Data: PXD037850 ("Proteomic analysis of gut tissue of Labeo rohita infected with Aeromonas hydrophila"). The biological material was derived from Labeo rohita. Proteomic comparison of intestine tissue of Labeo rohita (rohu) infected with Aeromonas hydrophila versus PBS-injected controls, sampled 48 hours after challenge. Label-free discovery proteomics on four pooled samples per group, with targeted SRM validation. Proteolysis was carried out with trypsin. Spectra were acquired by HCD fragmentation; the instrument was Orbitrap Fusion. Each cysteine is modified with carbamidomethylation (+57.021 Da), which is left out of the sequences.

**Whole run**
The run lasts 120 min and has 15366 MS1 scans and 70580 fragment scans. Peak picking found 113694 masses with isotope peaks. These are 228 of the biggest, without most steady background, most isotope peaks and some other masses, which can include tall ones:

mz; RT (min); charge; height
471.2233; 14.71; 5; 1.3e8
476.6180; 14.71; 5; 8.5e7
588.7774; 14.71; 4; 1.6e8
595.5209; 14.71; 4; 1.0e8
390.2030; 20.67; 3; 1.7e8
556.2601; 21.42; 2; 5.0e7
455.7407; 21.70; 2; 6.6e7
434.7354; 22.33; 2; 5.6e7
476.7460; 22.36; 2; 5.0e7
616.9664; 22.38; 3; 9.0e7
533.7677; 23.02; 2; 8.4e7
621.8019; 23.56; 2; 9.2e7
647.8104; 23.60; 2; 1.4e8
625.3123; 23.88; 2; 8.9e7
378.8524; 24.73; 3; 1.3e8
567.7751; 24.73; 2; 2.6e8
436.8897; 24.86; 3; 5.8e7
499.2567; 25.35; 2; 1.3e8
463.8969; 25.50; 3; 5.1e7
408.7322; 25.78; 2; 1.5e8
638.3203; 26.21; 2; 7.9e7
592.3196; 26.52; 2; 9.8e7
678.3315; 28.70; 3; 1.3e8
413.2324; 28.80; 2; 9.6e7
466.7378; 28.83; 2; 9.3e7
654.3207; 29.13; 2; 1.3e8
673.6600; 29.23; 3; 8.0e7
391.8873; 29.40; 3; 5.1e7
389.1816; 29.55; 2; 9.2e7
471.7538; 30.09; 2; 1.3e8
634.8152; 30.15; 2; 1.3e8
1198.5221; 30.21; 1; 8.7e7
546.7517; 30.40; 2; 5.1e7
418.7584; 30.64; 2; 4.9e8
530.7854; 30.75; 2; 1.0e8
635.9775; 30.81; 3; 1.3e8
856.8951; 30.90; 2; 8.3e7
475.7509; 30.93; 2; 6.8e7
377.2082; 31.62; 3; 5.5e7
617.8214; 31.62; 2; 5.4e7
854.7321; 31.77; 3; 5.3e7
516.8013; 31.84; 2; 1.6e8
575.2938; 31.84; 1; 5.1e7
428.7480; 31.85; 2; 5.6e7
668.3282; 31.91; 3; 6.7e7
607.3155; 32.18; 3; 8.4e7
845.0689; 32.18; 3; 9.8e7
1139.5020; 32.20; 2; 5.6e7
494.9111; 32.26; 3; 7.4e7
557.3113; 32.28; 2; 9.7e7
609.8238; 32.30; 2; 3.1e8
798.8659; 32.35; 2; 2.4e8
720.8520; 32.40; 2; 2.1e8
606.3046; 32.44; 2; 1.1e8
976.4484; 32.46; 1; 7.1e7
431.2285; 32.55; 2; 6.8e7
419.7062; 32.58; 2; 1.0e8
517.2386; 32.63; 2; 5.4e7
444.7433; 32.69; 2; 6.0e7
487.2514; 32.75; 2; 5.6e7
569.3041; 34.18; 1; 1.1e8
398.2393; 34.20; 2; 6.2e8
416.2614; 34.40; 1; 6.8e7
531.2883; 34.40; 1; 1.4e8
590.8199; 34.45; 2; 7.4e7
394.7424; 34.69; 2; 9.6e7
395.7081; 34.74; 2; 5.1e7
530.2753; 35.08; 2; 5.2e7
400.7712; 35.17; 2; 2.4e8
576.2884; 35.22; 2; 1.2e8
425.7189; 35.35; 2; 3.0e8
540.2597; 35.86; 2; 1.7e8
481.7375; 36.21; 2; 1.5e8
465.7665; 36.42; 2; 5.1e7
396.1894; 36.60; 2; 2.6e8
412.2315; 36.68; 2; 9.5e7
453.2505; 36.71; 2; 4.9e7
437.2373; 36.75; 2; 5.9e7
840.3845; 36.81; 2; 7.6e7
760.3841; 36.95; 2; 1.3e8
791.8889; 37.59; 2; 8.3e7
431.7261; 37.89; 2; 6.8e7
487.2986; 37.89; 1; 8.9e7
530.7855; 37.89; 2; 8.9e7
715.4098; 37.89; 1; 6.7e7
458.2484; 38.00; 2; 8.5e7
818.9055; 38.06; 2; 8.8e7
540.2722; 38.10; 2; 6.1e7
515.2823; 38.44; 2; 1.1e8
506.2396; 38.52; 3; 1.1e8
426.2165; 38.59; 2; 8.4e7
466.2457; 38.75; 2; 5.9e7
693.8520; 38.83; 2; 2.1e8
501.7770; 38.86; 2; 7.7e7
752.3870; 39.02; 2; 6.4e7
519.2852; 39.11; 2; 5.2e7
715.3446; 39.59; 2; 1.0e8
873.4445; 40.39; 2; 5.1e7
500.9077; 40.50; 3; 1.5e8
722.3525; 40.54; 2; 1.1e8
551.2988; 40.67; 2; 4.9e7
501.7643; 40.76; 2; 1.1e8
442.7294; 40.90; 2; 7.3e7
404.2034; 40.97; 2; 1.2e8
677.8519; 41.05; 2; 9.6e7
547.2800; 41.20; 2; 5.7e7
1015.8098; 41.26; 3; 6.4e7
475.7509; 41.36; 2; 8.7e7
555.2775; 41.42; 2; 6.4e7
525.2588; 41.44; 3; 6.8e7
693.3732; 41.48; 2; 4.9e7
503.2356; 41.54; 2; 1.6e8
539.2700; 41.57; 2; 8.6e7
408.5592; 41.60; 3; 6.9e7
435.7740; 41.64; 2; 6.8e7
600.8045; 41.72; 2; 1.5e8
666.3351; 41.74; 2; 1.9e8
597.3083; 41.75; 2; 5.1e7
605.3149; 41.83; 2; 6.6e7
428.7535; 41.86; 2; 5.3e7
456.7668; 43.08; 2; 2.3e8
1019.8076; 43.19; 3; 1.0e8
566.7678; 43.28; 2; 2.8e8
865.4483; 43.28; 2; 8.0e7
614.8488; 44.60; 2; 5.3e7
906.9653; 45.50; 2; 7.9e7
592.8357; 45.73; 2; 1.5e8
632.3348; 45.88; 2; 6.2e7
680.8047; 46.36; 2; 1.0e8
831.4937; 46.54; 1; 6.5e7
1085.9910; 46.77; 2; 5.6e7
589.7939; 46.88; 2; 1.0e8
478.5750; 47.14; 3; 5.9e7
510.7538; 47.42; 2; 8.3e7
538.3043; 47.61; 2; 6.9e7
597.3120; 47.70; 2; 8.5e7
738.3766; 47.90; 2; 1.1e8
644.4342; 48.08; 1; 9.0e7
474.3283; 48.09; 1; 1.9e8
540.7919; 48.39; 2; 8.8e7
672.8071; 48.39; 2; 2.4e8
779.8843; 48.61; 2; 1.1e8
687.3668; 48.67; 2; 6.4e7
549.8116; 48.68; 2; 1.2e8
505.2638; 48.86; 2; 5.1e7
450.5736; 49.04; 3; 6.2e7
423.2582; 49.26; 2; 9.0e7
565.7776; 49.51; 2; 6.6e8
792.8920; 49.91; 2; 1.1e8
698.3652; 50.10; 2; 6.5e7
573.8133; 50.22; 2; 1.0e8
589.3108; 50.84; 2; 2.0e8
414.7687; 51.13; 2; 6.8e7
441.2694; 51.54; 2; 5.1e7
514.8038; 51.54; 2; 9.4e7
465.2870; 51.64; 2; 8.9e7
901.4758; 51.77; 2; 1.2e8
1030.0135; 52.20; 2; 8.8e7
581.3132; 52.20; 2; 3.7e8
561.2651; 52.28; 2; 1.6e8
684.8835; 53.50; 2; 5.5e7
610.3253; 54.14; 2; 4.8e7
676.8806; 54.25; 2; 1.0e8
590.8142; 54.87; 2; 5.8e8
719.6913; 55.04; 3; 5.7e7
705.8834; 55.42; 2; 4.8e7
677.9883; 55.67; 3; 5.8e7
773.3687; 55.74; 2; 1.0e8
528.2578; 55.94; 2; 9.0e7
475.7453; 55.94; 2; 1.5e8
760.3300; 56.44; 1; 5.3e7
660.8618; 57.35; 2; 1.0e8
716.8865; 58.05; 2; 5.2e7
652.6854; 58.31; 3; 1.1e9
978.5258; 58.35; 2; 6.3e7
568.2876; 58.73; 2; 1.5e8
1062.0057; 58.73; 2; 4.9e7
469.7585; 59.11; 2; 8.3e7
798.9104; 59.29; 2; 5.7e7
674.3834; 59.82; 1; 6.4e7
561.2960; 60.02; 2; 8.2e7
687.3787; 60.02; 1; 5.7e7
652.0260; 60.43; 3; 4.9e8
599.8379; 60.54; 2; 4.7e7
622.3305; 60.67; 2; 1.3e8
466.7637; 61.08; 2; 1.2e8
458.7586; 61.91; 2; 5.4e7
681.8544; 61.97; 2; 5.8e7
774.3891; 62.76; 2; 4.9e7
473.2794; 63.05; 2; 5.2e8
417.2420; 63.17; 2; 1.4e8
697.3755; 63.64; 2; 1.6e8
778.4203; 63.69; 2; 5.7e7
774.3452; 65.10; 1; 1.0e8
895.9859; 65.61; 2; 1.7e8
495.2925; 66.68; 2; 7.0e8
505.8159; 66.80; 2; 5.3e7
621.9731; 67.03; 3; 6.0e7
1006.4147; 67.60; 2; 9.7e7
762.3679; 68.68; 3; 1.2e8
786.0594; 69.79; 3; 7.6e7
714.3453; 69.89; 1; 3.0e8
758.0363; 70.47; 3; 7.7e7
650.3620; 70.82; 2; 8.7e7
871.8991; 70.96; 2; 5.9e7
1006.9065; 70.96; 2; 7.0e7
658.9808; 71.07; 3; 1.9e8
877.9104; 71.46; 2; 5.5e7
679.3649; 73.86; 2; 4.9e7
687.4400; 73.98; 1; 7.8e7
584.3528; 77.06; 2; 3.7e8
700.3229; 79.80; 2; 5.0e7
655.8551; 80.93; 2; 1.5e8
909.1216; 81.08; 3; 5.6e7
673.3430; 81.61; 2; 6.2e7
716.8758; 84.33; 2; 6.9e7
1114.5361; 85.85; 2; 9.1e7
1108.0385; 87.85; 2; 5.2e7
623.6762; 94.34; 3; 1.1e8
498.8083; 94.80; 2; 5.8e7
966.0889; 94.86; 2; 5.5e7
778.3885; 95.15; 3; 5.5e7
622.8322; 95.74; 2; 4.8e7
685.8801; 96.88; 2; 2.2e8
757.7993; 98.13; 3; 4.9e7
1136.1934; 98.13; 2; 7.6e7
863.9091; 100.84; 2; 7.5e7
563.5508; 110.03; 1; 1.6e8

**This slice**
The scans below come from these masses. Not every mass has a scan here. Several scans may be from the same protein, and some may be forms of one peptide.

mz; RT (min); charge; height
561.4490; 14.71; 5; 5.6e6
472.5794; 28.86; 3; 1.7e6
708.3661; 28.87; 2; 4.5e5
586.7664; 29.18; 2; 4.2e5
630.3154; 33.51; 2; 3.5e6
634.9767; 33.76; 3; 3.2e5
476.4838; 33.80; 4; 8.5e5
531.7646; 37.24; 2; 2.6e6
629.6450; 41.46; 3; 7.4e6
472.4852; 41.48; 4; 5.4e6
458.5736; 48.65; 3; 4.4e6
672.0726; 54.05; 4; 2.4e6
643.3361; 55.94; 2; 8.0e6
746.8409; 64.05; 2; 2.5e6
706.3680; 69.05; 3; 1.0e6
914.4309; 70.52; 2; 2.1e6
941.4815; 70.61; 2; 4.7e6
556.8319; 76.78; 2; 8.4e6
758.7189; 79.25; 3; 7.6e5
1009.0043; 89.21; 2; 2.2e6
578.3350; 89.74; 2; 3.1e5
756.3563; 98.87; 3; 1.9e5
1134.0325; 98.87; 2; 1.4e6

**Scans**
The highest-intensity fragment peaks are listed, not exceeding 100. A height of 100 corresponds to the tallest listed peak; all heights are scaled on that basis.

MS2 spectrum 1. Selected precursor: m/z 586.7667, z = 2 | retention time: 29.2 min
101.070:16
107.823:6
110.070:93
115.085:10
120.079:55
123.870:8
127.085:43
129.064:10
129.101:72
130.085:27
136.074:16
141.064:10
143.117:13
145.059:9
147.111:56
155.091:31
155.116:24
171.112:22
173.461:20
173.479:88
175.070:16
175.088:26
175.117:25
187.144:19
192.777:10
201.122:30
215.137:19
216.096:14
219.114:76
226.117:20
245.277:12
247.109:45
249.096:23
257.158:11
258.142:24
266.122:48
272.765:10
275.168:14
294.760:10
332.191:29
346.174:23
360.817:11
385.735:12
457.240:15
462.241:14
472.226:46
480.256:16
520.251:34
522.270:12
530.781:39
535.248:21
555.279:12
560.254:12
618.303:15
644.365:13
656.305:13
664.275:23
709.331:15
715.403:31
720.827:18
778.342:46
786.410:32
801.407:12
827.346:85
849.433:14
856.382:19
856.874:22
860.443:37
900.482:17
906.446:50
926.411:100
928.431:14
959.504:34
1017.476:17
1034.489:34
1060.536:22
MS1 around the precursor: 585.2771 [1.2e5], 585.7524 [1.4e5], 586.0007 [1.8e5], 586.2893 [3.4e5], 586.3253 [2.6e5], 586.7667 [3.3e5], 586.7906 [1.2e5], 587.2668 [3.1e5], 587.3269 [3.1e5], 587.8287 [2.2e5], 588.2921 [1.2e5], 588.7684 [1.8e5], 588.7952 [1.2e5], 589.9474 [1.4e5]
Interpreted peaks:
y_1+: 175.117
y_5+: 535.248
y_7+: 827.346
y_8+: 926.411
b_2+: 247.109
b_3+: 346.174
a_2+: 219.114
imm(Y): 136.074
Suggested sequence: M[+15.9949]VVYEEGSSR
Estimated probability: 90%
Alternatives: none

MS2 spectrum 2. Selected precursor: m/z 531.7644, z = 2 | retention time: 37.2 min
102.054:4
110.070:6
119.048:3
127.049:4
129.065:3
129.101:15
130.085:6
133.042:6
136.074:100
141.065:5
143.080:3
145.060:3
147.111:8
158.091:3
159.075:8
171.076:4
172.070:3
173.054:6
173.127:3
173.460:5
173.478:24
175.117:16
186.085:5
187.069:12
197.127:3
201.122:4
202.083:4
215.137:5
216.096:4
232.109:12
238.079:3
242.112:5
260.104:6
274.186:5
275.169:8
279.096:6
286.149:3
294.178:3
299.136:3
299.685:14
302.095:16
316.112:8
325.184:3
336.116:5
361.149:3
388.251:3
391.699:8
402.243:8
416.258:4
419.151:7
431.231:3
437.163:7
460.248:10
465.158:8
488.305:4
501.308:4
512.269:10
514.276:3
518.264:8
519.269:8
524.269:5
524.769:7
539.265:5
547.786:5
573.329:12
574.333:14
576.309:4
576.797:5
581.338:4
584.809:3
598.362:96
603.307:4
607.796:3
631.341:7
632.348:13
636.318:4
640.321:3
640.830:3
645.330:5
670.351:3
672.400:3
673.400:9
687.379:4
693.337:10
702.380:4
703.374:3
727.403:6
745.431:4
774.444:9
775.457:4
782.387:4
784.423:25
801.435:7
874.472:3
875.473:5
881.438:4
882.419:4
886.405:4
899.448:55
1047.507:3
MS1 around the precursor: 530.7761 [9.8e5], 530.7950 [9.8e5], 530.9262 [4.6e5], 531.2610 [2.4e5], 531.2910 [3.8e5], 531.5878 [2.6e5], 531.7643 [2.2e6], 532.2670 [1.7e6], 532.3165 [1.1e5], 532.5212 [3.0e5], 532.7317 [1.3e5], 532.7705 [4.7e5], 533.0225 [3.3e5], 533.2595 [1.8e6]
Interpreted peaks:
y_1+: 175.117
y_2+: 274.186
y_3+: 402.243
y_4+: 501.308
y_5+: 598.362
y_5++: 299.685
y_6+: 727.403
y_7+: 784.423
y_8+: 899.448
b_2+: 279.096
b_3+: 336.116
b_4+: 465.158
y_1-NH3+: 158.091
y_5-NH3+: 581.338
y_8-H2O+: 881.438
y_8-NH3+: 882.419
a_4+: 437.163
N[+0.9840]G-CO internal: 145.060
GE-CO internal: 159.075
N[+0.9840]G internal: 173.054
GE internal: 187.069
PV internal: 197.127
N[+0.9840]GE internal: 302.095
PVQ internal: 325.184
imm(E): 102.054
imm(Y): 136.074
Suggested sequence: YN[+0.9840]GEPVQVR
Estimated probability: 99%
Alternatives: none

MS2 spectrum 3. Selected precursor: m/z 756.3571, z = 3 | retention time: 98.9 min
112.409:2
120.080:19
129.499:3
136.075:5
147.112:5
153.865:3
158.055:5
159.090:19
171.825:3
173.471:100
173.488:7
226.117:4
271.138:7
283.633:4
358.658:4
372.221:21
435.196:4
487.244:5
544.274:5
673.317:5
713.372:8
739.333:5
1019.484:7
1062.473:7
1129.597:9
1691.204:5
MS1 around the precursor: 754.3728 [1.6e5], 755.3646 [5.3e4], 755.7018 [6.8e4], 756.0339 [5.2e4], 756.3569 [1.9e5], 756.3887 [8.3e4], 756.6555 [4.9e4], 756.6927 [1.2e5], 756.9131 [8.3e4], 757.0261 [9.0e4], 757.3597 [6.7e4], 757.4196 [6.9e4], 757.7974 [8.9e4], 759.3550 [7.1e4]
Interpreted peaks:
y_1+: 147.112
y_3+: 372.221
y_4+: 487.244
y_8+: 1019.484
b_10+: 1062.473
y_11-H2O++: 673.317
b_7-H2O+: 739.333
PPTFT internal: 544.274
imm(F): 120.080
imm(W): 159.090
Suggested sequence: QGFEPPTFTGWFQAWDPQK
Estimated probability: 90%
Alternatives: none

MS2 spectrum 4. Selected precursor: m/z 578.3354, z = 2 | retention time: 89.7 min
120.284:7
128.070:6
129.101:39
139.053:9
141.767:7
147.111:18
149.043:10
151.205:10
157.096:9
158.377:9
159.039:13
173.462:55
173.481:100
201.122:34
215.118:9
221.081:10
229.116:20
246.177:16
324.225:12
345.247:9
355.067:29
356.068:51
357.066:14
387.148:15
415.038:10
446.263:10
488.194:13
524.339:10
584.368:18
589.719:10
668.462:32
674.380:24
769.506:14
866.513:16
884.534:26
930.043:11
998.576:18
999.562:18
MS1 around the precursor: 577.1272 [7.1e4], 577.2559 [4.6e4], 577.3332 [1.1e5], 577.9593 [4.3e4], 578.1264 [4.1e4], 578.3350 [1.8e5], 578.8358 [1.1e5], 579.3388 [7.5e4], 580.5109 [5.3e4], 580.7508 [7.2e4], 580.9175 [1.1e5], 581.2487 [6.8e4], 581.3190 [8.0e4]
Interpreted peaks:
y_1+: 147.111
y_2+: 246.177
y_3+: 345.247
y_6+: 668.462
y_7+: 769.506
y_8+: 884.534
b_1+: 159.039
b_3+: 387.148
b_4+: 488.194
y_1-H2O+: 129.101
y_8-H2O+: 866.513
PIL internal: 324.225
Suggested sequence: [+43.0058]-DLDTPILVVK
Estimated probability: 90%
Alternatives: none

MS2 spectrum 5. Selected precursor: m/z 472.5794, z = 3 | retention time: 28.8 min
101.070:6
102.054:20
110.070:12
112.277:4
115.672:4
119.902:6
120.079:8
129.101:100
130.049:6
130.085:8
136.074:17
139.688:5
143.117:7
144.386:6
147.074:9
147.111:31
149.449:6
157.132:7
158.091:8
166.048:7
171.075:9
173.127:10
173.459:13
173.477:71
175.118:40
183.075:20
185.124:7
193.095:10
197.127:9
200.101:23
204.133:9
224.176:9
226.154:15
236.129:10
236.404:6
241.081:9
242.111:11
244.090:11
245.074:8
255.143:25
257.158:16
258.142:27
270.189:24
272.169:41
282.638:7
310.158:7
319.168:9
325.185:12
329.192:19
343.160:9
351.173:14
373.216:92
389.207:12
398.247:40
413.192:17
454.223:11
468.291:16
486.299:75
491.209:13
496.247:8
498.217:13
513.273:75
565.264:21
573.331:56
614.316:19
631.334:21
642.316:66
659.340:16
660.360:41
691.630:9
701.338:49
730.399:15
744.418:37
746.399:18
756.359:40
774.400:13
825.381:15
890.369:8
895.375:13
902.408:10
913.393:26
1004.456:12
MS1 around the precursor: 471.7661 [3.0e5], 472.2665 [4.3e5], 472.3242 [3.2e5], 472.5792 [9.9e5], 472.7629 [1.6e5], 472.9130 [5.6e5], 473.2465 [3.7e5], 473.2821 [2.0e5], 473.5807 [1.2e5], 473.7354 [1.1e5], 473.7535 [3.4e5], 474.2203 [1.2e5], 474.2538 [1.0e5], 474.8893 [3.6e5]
Interpreted peaks:
y_1+: 175.118
y_2+: 272.169
y_3+: 373.216
y_4+: 486.299
y_5+: 573.331
y_6+: 660.360
y_7+: 774.400
b_2+: 270.189
b_3+: 398.247
b_4+: 513.273
b_5+: 642.316
b_6+: 756.359
y_1-NH3+: 158.091
y_2-NH3+: 255.143
y_4-H2O+: 468.291
b_4-NH3+: 496.247
b_7-H2O+: 825.381
b_7-H2O++: 413.192
b_8-NH3+: 913.393
a_5+: 614.316
QD internal: 244.090
DE internal: 245.074
imm(Q): 101.070
imm(E): 102.054
Suggested sequence: RLQDENSSITPR
Estimated probability: 99%
Alternatives: none

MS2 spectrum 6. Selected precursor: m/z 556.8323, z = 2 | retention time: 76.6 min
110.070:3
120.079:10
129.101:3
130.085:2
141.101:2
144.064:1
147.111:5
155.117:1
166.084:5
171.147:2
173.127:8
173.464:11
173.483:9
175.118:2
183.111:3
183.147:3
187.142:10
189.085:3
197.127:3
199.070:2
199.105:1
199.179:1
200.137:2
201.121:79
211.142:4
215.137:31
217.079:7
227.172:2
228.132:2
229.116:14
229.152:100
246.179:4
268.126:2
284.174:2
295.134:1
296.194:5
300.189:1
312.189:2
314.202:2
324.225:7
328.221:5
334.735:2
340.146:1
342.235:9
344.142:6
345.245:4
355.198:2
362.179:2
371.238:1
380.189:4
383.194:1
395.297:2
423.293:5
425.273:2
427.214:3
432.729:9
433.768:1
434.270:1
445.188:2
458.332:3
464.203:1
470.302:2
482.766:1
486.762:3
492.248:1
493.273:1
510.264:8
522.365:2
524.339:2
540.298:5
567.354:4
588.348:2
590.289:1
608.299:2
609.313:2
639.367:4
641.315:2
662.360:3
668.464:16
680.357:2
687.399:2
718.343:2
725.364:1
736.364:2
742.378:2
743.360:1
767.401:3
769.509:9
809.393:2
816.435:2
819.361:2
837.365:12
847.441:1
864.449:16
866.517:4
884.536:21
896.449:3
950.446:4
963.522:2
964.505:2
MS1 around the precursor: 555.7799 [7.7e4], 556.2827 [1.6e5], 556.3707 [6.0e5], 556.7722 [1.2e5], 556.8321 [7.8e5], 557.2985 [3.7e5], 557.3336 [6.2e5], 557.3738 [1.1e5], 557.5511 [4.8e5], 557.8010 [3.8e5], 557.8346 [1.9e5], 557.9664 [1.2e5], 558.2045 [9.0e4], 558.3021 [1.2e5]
Against scan 4, this peptide measures about 43.01 Da lighter. Shared peaks include that scan's y_1+, y_2+, y_3+, y_6+, y_7+ and y_8+. Moved by the same mass: that scan's b_3+ to 344.142, b_4+ to 445.188.
Interpreted peaks:
y_1+: 147.111
y_2+: 246.179
y_3+: 345.245
y_4+: 458.332
y_6+: 668.464
y_6++: 334.735
y_7+: 769.509
y_8+: 884.536
b_2+: 229.116
b_3+: 344.142
b_4+: 445.188
y_1-H2O+: 129.101
y_1-NH3+: 130.085
y_2-NH3+: 229.152
y_3-NH3+: 328.221
y_8-H2O++: 433.768
a_2+: 201.121
PI-CO internal: 183.147
DT-CO internal: 189.085
DT-H2O internal: 199.070
TP internal: 199.105
IL-CO internal: 199.179
PI internal: 211.142
DT internal: 217.079
IL internal: 227.172
TPI internal: 312.189
PIL internal: 324.225
PILV internal: 423.293
TPIL internal: 425.273
LDTP internal: 427.214
y_8-H2O++ iso1: 434.270
Suggested sequence: DLDTPILVVK
Estimated probability: 99%
Alternatives: none

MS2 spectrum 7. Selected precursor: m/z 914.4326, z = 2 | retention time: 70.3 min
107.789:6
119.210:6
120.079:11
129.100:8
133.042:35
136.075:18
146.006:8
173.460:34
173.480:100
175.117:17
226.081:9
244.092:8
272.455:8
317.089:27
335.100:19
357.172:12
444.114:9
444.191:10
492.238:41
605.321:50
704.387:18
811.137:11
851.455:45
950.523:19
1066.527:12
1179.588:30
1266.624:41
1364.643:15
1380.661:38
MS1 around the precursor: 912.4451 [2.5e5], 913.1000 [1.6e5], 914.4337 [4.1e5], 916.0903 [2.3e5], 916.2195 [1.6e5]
Interpreted peaks:
y_1+: 175.117
y_4+: 492.238
y_5+: 605.321
y_6+: 704.387
y_7+: 851.455
y_8+: 950.523
y_10+: 1179.588
y_11+: 1266.624
y_12+: 1380.661
b_3+: 335.100
b_3-H2O+: 317.089
imm(F): 120.079
imm(C(cam)): 133.042
Suggested sequence: SSCLNSNDVFVLSTER
Estimated probability: 99%
Alternatives: none

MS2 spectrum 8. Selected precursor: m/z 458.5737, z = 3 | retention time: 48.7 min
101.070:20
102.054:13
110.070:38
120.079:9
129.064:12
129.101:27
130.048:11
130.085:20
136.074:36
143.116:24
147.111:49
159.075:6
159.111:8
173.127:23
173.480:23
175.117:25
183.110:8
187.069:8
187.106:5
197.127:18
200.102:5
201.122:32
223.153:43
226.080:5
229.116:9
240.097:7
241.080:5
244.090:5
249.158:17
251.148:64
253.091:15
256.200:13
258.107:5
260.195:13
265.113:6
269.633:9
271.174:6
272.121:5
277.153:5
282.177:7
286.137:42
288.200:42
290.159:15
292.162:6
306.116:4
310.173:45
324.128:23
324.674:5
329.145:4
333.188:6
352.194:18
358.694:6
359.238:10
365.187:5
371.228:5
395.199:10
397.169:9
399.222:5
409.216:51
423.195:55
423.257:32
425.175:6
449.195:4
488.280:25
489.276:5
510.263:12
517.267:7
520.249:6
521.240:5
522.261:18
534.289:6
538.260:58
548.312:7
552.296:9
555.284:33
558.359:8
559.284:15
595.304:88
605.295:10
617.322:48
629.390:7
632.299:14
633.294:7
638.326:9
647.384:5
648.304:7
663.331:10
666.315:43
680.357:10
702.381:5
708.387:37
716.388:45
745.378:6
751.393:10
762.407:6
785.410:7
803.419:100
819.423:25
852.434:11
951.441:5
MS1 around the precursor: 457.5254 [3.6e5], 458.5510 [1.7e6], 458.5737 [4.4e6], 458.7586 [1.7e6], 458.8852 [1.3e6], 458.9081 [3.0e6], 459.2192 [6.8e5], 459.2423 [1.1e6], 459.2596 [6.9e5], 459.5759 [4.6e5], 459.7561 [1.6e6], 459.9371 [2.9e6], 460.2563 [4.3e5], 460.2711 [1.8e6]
Interpreted peaks:
y_1+: 147.111
y_2+: 260.195
y_3+: 423.257
y_4+: 552.296
y_5+: 680.357
y_6+: 751.393
y_7+: 852.434
b_2+: 253.091
b_3+: 324.128
b_4+: 423.195
b_5+: 522.261
b_9+: 951.441
y_1-H2O+: 129.101
y_1-NH3+: 130.085
y_4-H2O+: 534.289
y_5-NH3+: 663.331
b_3-H2O+: 306.116
b_6-H2O+: 605.295
a_4+: 395.199
DAV internal: 286.137
AQE internal: 329.145
AVVT internal: 371.228
imm(Q): 101.070
imm(E): 102.054
imm(H): 110.070
imm(Y): 136.074
Suggested sequence: HDAVVTAQEYLK
Estimated probability: 99%
Alternatives: none

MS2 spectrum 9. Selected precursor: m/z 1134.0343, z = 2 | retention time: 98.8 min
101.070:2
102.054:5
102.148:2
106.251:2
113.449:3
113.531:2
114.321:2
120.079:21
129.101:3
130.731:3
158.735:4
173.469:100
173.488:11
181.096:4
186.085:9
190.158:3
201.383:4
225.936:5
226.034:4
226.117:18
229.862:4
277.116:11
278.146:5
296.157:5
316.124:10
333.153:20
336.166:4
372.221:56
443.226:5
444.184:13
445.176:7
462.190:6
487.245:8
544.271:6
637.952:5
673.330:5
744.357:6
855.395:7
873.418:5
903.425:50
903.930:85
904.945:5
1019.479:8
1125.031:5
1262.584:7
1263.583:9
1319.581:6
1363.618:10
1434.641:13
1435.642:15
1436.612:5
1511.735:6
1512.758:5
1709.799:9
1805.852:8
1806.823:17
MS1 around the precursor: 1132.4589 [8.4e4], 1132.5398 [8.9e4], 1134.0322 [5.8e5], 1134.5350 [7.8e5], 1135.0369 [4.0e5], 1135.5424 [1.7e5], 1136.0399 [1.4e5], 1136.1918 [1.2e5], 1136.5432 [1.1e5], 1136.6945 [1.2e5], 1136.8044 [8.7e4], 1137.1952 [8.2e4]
Same neutral mass as scan 3, at another charge and at about the same time. Shared peaks include that scan's y_3+, y_4+ and y_8+.
Interpreted peaks:
y_3+: 372.221
y_4+: 487.245
y_5+: 673.330
y_6+: 744.357
y_8+: 1019.479
y_10+: 1262.584
y_11+: 1363.618
y_15+: 1805.852
y_15++: 903.425
b_2+: 186.085
b_3+: 333.153
b_4+: 462.190
y_1-H2O+: 129.101
y_7-NH3+: 855.395
b_3-NH3+: 316.124
b_4-H2O+: 444.184
b_4-NH3+: 445.176
a_1+: 101.070
p-H2O++: 1125.031
PPT-H2O internal: 278.146
PPT internal: 296.157
PPTF internal: 443.226
PPTFT internal: 544.271
imm(E): 102.054
imm(F): 120.079
y_15++ iso1: 903.930
y_10+ iso1: 1263.583
Suggested sequence: QGFEPPTFTGWFQAWDPQK
Estimated probability: 99%
Alternatives: none

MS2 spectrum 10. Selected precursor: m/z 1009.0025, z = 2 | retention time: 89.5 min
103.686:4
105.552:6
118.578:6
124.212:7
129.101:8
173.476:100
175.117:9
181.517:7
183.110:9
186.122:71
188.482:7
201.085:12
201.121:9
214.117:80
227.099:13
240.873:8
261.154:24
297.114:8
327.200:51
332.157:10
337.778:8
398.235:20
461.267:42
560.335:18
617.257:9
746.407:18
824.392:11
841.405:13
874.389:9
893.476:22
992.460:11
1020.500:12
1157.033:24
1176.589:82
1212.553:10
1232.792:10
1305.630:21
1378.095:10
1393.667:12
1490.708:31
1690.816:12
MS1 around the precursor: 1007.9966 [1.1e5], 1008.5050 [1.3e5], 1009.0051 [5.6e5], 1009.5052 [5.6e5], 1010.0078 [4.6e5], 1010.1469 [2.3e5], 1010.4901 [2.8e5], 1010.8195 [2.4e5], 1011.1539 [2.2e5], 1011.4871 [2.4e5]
Interpreted peaks:
y_3+: 261.154
y_5+: 461.267
y_6+: 560.335
y_7+: 746.407
y_8+: 893.476
y_11+: 1176.589
y_12+: 1305.630
y_14+: 1490.708
b_2+: 214.117
b_3+: 327.200
b_4+: 398.235
b_8+: 841.405
y_1-H2O+: 129.101
b_10-NH3+: 992.460
a_2+: 186.122
SL-H2O internal: 183.110
AE internal: 201.085
SL internal: 201.121
EP internal: 227.099
Suggested sequence: NVIAEGQEPADFWVSLGGK
Estimated probability: 99%
Alternatives: none

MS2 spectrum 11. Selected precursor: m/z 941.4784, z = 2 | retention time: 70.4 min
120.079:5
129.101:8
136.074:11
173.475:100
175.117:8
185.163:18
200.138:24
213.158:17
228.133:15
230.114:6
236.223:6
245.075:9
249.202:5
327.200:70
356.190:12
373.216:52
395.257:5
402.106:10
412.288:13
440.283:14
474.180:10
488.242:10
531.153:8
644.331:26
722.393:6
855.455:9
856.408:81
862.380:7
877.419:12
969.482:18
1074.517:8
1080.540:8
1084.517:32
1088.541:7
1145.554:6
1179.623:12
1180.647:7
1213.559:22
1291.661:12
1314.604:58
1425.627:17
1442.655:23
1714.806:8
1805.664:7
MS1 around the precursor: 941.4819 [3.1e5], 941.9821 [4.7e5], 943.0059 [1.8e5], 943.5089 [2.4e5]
Interpreted peaks:
y_1+: 175.117
y_3+: 373.216
y_4+: 488.242
y_6+: 644.331
y_8+: 856.408
y_9+: 969.482
y_10+: 1084.517
y_11+: 1213.559
y_12+: 1314.604
y_13+: 1442.655
b_2+: 213.158
b_3+: 327.200
b_4+: 440.283
y_3-NH3+: 356.190
y_13-NH3+: 1425.627
a_2+: 185.163
a_4+: 412.288
NI-CO internal: 200.138
NI internal: 228.133
ED internal: 245.075
QTED internal: 474.180
Suggested sequence: LVNIQTEDLPDGVDPTR
Estimated probability: 99%
Alternatives: none

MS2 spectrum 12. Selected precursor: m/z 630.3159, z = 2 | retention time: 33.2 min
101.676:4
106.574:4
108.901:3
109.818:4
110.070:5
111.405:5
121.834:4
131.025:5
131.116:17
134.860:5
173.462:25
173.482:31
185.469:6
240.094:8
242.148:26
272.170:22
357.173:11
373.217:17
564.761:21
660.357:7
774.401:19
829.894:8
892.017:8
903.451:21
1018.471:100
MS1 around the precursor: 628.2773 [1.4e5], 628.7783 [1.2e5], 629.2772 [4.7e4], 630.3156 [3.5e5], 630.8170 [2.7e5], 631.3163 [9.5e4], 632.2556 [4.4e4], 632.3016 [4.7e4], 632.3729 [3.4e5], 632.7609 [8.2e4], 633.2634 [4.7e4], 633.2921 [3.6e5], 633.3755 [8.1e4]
Compared with scan 5, this peptide measures about 156.10 Da lighter. Recurring here: that scan's y_2+, y_3+, y_6+ and y_7+. Moved by the same mass: scan 5's b_3+ to 242.148 (b_2+ here), b_4+ to 357.173 (b_3+ here).
Interpreted peaks:
y_2+: 272.170
y_3+: 373.217
y_6+: 660.357
y_7+: 774.401
y_8+: 903.451
y_9+: 1018.471
b_2+: 242.148
b_3+: 357.173
y_10-H2O++: 564.761
Suggested sequence: LQDENSSITPR
Estimated probability: 99%
Alternatives: none

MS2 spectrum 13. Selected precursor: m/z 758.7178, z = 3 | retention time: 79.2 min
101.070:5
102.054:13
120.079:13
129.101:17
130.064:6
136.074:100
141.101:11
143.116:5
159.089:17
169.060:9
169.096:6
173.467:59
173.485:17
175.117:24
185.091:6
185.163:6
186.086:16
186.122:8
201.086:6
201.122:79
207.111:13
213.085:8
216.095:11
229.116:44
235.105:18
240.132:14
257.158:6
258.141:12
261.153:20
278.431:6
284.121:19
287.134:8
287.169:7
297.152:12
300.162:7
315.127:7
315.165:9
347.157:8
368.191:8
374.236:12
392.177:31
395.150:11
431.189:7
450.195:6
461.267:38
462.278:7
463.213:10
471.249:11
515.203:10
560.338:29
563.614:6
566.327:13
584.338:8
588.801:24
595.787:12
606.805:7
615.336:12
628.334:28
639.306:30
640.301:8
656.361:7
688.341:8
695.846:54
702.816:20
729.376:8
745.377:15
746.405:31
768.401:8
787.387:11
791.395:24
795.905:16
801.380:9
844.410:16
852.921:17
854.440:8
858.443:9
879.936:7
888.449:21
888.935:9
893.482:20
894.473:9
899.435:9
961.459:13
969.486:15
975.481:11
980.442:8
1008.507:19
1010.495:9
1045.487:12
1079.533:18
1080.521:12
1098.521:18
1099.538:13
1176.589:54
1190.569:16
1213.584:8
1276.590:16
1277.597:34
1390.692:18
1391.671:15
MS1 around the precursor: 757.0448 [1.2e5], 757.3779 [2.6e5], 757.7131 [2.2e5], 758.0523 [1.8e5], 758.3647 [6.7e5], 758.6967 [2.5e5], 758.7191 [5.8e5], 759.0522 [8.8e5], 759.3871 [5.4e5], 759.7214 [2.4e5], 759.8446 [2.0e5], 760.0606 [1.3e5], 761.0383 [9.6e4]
Against scan 10, the neutral mass is about 257.14 Da heavier. The peaks in common include scan 10's y_3+, y_5+, y_6+, y_7+, y_8+ and y_11+. Shifted by that mass: scan 10's b_2+ to 471.249 (b_4+ here), b_3+ to 584.338 (b_5+ here).
Interpreted peaks:
y_3+: 261.153
y_4+: 374.236
y_5+: 461.267
y_6+: 560.338
y_7+: 746.405
y_8+: 893.482
y_9+: 1008.507
y_10+: 1079.533
y_11+: 1176.589
y_11++: 588.801
b_2+: 258.141
b_4+: 471.249
b_5+: 584.338
b_9+: 969.486
b_10+: 1098.521
y_1-H2O+: 129.101
y_2-H2O+: 186.122
y_7-NH3+: 729.376
y_15-H2O++: 801.380
b_2-H2O+: 240.132
b_5-H2O+: 566.327
b_10-H2O+: 1080.521
a_1+: 102.054
PAD internal: 284.121
EGQ internal: 315.127
SLGG internal: 315.165
PADF internal: 431.189
imm(Q): 101.070
imm(F): 120.079
imm(W): 159.089
Suggested sequence: EKNVIAEGQEPADFWVSLGGK
Estimated probability: 99%
Alternatives: none

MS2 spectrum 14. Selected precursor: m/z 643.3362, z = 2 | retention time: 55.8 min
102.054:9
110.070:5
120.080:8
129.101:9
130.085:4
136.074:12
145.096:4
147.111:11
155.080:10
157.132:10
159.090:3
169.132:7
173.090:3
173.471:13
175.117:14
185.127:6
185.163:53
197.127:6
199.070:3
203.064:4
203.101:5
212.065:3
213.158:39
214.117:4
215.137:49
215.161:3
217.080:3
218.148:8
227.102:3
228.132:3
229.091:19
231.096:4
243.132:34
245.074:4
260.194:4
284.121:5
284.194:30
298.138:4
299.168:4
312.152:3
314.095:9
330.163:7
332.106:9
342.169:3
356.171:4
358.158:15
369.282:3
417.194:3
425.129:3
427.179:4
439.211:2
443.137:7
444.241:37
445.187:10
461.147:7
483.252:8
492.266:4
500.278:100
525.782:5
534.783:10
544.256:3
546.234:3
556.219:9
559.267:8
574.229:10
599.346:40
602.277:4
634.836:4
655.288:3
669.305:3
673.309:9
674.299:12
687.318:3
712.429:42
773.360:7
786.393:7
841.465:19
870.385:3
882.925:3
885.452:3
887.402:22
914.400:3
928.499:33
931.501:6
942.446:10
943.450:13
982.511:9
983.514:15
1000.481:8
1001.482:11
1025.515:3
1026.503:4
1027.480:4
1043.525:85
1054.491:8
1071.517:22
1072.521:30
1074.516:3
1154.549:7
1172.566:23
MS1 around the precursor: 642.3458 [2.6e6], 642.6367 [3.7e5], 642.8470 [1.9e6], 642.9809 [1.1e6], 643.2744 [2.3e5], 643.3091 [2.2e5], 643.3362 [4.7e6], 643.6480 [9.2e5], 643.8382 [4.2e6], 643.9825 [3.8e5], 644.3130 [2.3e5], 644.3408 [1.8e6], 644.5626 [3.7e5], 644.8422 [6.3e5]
Interpreted peaks:
y_1+: 175.117
y_4+: 500.278
y_5+: 599.346
y_6+: 712.429
y_7+: 841.465
y_8+: 928.499
y_9+: 1043.525
y_10+: 1172.566
b_2+: 243.132
b_3+: 358.158
b_4+: 445.187
b_5+: 574.229
b_6+: 687.318
b_9+: 982.511
y_4-NH3+: 483.252
y_9-H2O+: 1025.515
y_9-NH3+: 1026.503
y_10-H2O+: 1154.549
b_4-H2O+: 427.179
b_5-H2O+: 556.219
b_6-H2O+: 669.305
a_2+: 215.137
a_3+: 330.163
a_4+: 417.194
a_5+: 546.234
VP-CO internal: 169.132
LV-CO internal: 185.163
VP internal: 197.127
SE-H2O internal: 199.070
DS internal: 203.064
LV internal: 213.158
SE internal: 217.080
ED internal: 245.074
EDS-H2O internal: 314.095
EDS internal: 332.106
EDSE internal: 461.147
imm(E): 102.054
Suggested sequence: IEDSELVPVER
Estimated probability: 99%
Alternatives: none

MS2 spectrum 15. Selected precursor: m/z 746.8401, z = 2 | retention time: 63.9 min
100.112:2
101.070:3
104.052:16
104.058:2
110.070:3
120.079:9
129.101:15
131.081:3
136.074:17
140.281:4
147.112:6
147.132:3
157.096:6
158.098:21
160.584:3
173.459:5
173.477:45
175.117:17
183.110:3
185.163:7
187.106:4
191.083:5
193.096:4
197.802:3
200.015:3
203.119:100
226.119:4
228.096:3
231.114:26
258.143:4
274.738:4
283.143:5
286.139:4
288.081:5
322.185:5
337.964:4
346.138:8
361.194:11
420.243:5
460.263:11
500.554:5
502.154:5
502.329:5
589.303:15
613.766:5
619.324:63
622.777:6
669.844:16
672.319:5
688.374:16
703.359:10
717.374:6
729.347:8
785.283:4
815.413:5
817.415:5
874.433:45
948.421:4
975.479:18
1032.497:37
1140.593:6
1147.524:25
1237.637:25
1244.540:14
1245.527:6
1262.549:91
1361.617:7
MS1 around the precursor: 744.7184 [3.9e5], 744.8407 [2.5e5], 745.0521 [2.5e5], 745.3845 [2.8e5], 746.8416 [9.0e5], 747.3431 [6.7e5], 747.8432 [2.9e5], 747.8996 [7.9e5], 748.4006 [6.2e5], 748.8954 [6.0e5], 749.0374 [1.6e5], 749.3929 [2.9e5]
Interpreted peaks:
y_1+: 175.117
y_2+: 361.194
y_3+: 460.263
y_4+: 589.303
y_5+: 688.374
y_6+: 817.415
y_7+: 874.433
y_8+: 975.479
y_9+: 1032.497
y_10+: 1147.524
y_11+: 1262.549
y_12+: 1361.617
b_2+: 231.114
b_3+: 346.138
y_11-H2O+: 1244.540
y_11-NH3+: 1245.527
y_11-H2O++: 622.777
a_2+: 203.119
GEV internal: 286.139
DDG internal: 288.081
imm(M): 104.052
Suggested sequence: MVDDGTGEVEVWR
Estimated probability: 99%
Alternatives: none

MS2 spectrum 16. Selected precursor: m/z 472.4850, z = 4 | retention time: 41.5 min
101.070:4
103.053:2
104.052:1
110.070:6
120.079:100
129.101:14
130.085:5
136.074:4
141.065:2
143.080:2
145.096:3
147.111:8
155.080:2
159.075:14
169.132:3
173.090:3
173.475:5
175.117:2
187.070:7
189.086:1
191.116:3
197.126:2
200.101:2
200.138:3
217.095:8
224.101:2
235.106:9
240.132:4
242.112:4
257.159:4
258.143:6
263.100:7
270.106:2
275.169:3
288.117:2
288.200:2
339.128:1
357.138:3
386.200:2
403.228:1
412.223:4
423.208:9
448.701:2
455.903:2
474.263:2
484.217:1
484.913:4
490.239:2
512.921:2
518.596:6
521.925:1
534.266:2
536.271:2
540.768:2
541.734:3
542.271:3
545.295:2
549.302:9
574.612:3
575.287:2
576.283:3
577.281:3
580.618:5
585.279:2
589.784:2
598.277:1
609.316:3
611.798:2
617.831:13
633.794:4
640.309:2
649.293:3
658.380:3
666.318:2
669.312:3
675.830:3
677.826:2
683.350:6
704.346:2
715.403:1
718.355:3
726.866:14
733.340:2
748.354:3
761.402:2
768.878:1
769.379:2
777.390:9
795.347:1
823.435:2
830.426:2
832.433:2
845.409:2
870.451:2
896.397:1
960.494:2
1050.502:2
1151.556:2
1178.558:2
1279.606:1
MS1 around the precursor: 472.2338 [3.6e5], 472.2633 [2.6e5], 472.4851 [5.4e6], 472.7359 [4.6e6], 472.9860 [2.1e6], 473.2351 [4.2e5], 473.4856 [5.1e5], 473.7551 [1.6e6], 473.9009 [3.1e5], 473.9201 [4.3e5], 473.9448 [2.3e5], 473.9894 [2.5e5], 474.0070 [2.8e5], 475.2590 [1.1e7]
Interpreted peaks:
y_1+: 147.111
y_2+: 275.169
y_3+: 403.228
y_4+: 474.263
y_5+: 545.295
y_6+: 658.380
y_10++: 549.302
y_11++: 617.831
y_11+++: 412.223
y_12++: 683.350
y_12+++: 455.903
y_13++: 726.866
y_13+++: 484.913
y_14++: 777.390
y_14+++: 518.596
y_15+++: 542.271
y_16+++: 580.618
b_2+: 263.100
y_1-H2O+: 129.101
y_1-NH3+: 130.085
y_2-H2O+: 257.159
y_2-NH3+: 258.143
y_3-NH3+: 386.200
y_11-NH3++: 609.316
y_13-NH3++: 718.355
y_14-NH3++: 768.878
a_2+: 235.106
AA internal: 143.080
AT-CO internal: 145.096
AT-H2O internal: 155.080
DA-CO internal: 159.075
AT internal: 173.090
DA internal: 187.070
TS internal: 189.086
AQ internal: 200.101
DAT-H2O internal: 270.106
DAT internal: 288.117
imm(Q): 101.070
imm(M): 104.052
imm(H): 110.070
imm(F): 120.079
y_14-NH3++ iso1: 769.379
Suggested sequence: FDATSMHARPDLAAQQK
Estimated probability: 99%
Alternatives: none

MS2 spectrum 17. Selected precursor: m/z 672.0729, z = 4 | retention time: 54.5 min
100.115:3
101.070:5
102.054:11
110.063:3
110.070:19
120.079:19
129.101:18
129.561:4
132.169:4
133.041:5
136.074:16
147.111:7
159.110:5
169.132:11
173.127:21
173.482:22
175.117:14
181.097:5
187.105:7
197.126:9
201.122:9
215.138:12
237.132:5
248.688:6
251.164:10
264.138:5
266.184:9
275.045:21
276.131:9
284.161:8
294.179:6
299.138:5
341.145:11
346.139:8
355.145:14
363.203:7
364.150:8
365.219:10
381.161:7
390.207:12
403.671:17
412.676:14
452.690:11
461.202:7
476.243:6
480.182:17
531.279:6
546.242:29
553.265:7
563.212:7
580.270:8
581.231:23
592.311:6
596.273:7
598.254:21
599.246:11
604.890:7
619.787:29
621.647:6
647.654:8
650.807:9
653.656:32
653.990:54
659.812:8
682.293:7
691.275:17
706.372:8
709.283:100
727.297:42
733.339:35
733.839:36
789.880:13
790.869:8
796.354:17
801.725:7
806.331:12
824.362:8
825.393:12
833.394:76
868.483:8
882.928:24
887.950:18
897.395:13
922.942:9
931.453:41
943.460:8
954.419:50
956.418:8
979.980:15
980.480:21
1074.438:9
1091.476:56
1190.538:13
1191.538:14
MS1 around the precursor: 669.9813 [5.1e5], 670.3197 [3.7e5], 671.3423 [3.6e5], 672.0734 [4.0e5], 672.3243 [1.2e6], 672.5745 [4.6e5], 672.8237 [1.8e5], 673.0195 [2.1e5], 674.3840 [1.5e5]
Interpreted peaks:
y_1+: 175.117
y_3+: 390.207
y_4+: 553.265
y_6+: 796.354
y_7+: 897.395
y_8+: 954.419
y_9+: 1091.476
y_9++: 546.242
y_10+: 1190.538
y_11++: 659.812
y_12++: 733.339
y_13++: 789.880
y_14++: 833.394
y_15++: 882.928
y_16++: 931.453
y_17++: 979.980
y_17+++: 653.656
b_7+: 727.297
b_7++: 364.150
b_8++: 412.676
b_9++: 461.202
y_16-NH3++: 922.942
b_5-H2O+: 480.182
b_6-H2O+: 581.231
b_7-H2O+: 709.283
b_7-H2O++: 355.145
b_8-H2O+: 806.331
b_8-H2O++: 403.671
b_9-NH3++: 452.690
a_1+: 102.054
VS-CO internal: 159.110
PV-CO internal: 169.132
SL-CO internal: 173.127
VS internal: 187.105
PV internal: 197.126
SL internal: 201.122
VH internal: 237.132
FQ internal: 276.131
PVS internal: 284.161
PPV internal: 294.179
SLFQ internal: 476.243
imm(Q): 101.070
imm(H): 110.070
imm(F): 120.079
imm(Y): 136.074
y_17+++ iso1: 653.990
y_12++ iso1: 733.839
y_17++ iso1: 980.480
y_10+ iso1: 1191.538
Suggested sequence: EGSSHTQPPVSLFQVHGTNEYNTR
Estimated probability: 99%
Alternatives: none

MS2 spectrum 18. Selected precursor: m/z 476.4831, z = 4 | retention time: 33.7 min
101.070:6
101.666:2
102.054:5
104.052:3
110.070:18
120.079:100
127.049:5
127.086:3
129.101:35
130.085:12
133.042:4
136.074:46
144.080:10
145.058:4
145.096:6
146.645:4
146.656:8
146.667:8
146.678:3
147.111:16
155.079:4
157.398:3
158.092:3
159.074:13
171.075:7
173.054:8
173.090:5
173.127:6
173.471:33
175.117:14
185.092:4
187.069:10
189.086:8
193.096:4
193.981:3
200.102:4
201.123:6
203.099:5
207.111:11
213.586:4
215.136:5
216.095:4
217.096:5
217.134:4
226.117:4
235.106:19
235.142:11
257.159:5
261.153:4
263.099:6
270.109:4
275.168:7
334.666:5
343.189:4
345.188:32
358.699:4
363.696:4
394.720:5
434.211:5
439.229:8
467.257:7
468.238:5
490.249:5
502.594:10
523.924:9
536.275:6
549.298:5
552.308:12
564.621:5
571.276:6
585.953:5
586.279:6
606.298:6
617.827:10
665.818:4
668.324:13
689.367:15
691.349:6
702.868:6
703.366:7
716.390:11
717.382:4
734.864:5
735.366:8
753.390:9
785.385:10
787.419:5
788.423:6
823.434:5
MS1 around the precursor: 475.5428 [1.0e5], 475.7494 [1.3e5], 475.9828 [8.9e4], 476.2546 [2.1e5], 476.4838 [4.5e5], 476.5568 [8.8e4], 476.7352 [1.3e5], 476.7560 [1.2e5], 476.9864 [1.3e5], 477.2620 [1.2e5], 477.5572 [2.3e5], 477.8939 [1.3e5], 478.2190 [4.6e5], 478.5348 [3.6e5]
Against scan 16, the neutral mass is about 15.99 Da heavier. The peaks in common include scan 16's b_2+, y_1+, y_2+, y_10++ and y_11++. Moved by the same mass, divided by the ion's charge: scan 16's y_12++ to 691.349, y_13++ to 734.864, y_13+++ to 490.249, y_14++ to 785.385, y_14+++ to 523.924.
Interpreted peaks:
y_1+: 147.111
y_2+: 275.168
y_10++: 549.298
y_11++: 617.827
y_12++: 691.349
y_13++: 734.864
y_13+++: 490.249
y_14++: 785.385
y_14+++: 523.924
y_16+++: 585.953
b_2+: 263.099
b_16+++: 586.279
y_1-H2O+: 129.101
y_1-NH3+: 130.085
y_2-H2O+: 257.159
y_13-CH4SO++: 702.868
y_14-CH4SO++: 753.390
a_2+: 235.106
PDLAA internal: 468.238
imm(Q): 101.070
imm(M): 104.052
imm(H): 110.070
imm(F): 120.079
y_13-CH4SO++ iso1: 703.366
y_13++ iso1: 735.366
Suggested sequence: FDATSM[+15.9949]HARPDLAAQQK
Estimated probability: 99%
Alternatives: none

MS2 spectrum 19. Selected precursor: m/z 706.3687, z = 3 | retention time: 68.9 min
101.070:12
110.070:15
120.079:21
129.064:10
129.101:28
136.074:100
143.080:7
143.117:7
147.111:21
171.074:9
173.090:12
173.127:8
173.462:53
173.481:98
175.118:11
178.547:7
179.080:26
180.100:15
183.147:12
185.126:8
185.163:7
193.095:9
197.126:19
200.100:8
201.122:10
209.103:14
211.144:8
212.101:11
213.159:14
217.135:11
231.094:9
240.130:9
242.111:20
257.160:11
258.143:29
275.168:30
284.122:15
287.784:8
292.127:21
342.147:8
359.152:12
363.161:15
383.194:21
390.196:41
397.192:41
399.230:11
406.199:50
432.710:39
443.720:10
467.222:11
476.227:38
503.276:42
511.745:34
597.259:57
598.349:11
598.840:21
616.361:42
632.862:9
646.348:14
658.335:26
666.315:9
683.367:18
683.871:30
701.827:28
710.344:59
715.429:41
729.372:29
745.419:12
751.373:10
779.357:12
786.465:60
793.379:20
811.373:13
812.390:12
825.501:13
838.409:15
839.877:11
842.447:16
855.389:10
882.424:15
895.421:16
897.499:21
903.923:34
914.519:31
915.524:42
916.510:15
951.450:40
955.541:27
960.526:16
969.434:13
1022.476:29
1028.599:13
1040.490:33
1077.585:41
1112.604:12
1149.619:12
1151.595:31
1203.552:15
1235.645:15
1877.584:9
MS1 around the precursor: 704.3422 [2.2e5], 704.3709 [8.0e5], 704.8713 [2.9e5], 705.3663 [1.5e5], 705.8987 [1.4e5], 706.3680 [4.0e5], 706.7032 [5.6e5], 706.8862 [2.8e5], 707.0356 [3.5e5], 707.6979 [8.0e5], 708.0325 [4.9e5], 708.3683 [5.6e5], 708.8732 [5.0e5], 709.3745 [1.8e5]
Interpreted peaks:
y_1+: 147.111
y_2+: 275.168
y_3+: 390.196
y_4+: 503.276
y_5+: 616.361
y_6+: 715.429
y_7+: 786.465
y_8+: 914.519
y_9+: 1077.585
y_11+: 1235.645
b_2+: 209.103
b_6+: 597.259
b_7+: 710.344
b_8+: 811.373
b_8++: 406.199
b_9+: 882.424
b_11+: 1040.490
b_12+: 1203.552
b_13++: 666.315
b_14++: 701.827
b_15++: 751.373
y_1-H2O+: 129.101
y_2-H2O+: 257.160
y_2-NH3+: 258.143
y_5-H2O+: 598.349
y_8-NH3+: 897.499
b_8-H2O+: 793.379
b_8-H2O++: 397.192
b_9-H2O++: 432.710
b_10-H2O+: 951.450
b_10-H2O++: 476.227
b_11-H2O+: 1022.476
b_11-H2O++: 511.745
TA internal: 173.090
VI-CO internal: 185.163
QA internal: 200.100
VI internal: 213.159
YQ internal: 292.127
AYQ internal: 363.161
imm(Q): 101.070
imm(H): 110.070
imm(Y): 136.074
Suggested sequence: HASTAELTASAYQAVILDQK
Estimated probability: 99%
Alternatives: none

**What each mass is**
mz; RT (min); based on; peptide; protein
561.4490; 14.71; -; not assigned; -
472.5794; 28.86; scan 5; RLQDENSSITPR; Villin-1 (A0A498N8P2)
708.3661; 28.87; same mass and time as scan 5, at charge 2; RLQDENSSITPR; Villin-1 (A0A498N8P2)
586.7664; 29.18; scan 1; M[+15.9949]VVYEEGSSR; Villin-1 (A0A498N8P2)
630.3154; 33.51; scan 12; LQDENSSITPR; Villin-1 (A0A498N8P2)
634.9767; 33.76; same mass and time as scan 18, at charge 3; FDATSM[+15.9949]HARPDLAAQQK; Villin-1 (A0A498N8P2)
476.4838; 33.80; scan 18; FDATSM[+15.9949]HARPDLAAQQK; Villin-1 (A0A498N8P2)
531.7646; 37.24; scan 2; YN[+0.9840]GEPVQVR; Villin-1 (A0A498N8P2)
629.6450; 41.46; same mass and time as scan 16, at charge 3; FDATSMHARPDLAAQQK; Villin-1 (A0A498N8P2)
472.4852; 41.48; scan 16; FDATSMHARPDLAAQQK; Villin-1 (A0A498N8P2)
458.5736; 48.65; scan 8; HDAVVTAQEYLK; Villin-1 (A0A498N8P2)
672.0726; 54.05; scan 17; EGSSHTQPPVSLFQVHGTNEYNTR; Villin-1 (A0A498N8P2)
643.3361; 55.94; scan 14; IEDSELVPVER; Villin-1 (A0A498N8P2)
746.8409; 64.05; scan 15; MVDDGTGEVEVWR; Villin-1 (A0A498N8P2)
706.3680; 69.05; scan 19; HASTAELTASAYQAVILDQK; Villin-1 (A0A498N8P2)
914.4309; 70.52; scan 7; SSCLNSNDVFVLSTER; Villin-1 (A0A498N8P2)
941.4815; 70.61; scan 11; LVNIQTEDLPDGVDPTR; Villin-1 (A0A498N8P2)
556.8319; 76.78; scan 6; DLDTPILVVK; Villin-1 (A0A498N8P2)
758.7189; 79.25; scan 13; EKNVIAEGQEPADFWVSLGGK; Villin-1 (A0A498N8P2)
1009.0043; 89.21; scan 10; NVIAEGQEPADFWVSLGGK; Villin-1 (A0A498N8P2)
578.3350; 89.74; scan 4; [+43.0058]-DLDTPILVVK; Villin-1 (A0A498N8P2)
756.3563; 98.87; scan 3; QGFEPPTFTGWFQAWDPQK; Villin-1 (A0A498N8P2)
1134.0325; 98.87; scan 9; QGFEPPTFTGWFQAWDPQK; Villin-1 (A0A498N8P2)

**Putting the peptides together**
- Scans 1, 2, 3, 4, 5, 6, 7, 8, 9, 10, 11, 12, 13, 14, 15, 16, 17, 18 and 19: 16 peptides of Villin-1 (ROHU_036546, A0A498N8P2). These scans cover residues 1017-1057, 1092-1120, 1138-1171, 1179-1194, 1223-1243, 1251-1262, 1314-1325, 1332-1360 and 1422-1438 of its 1477 residues.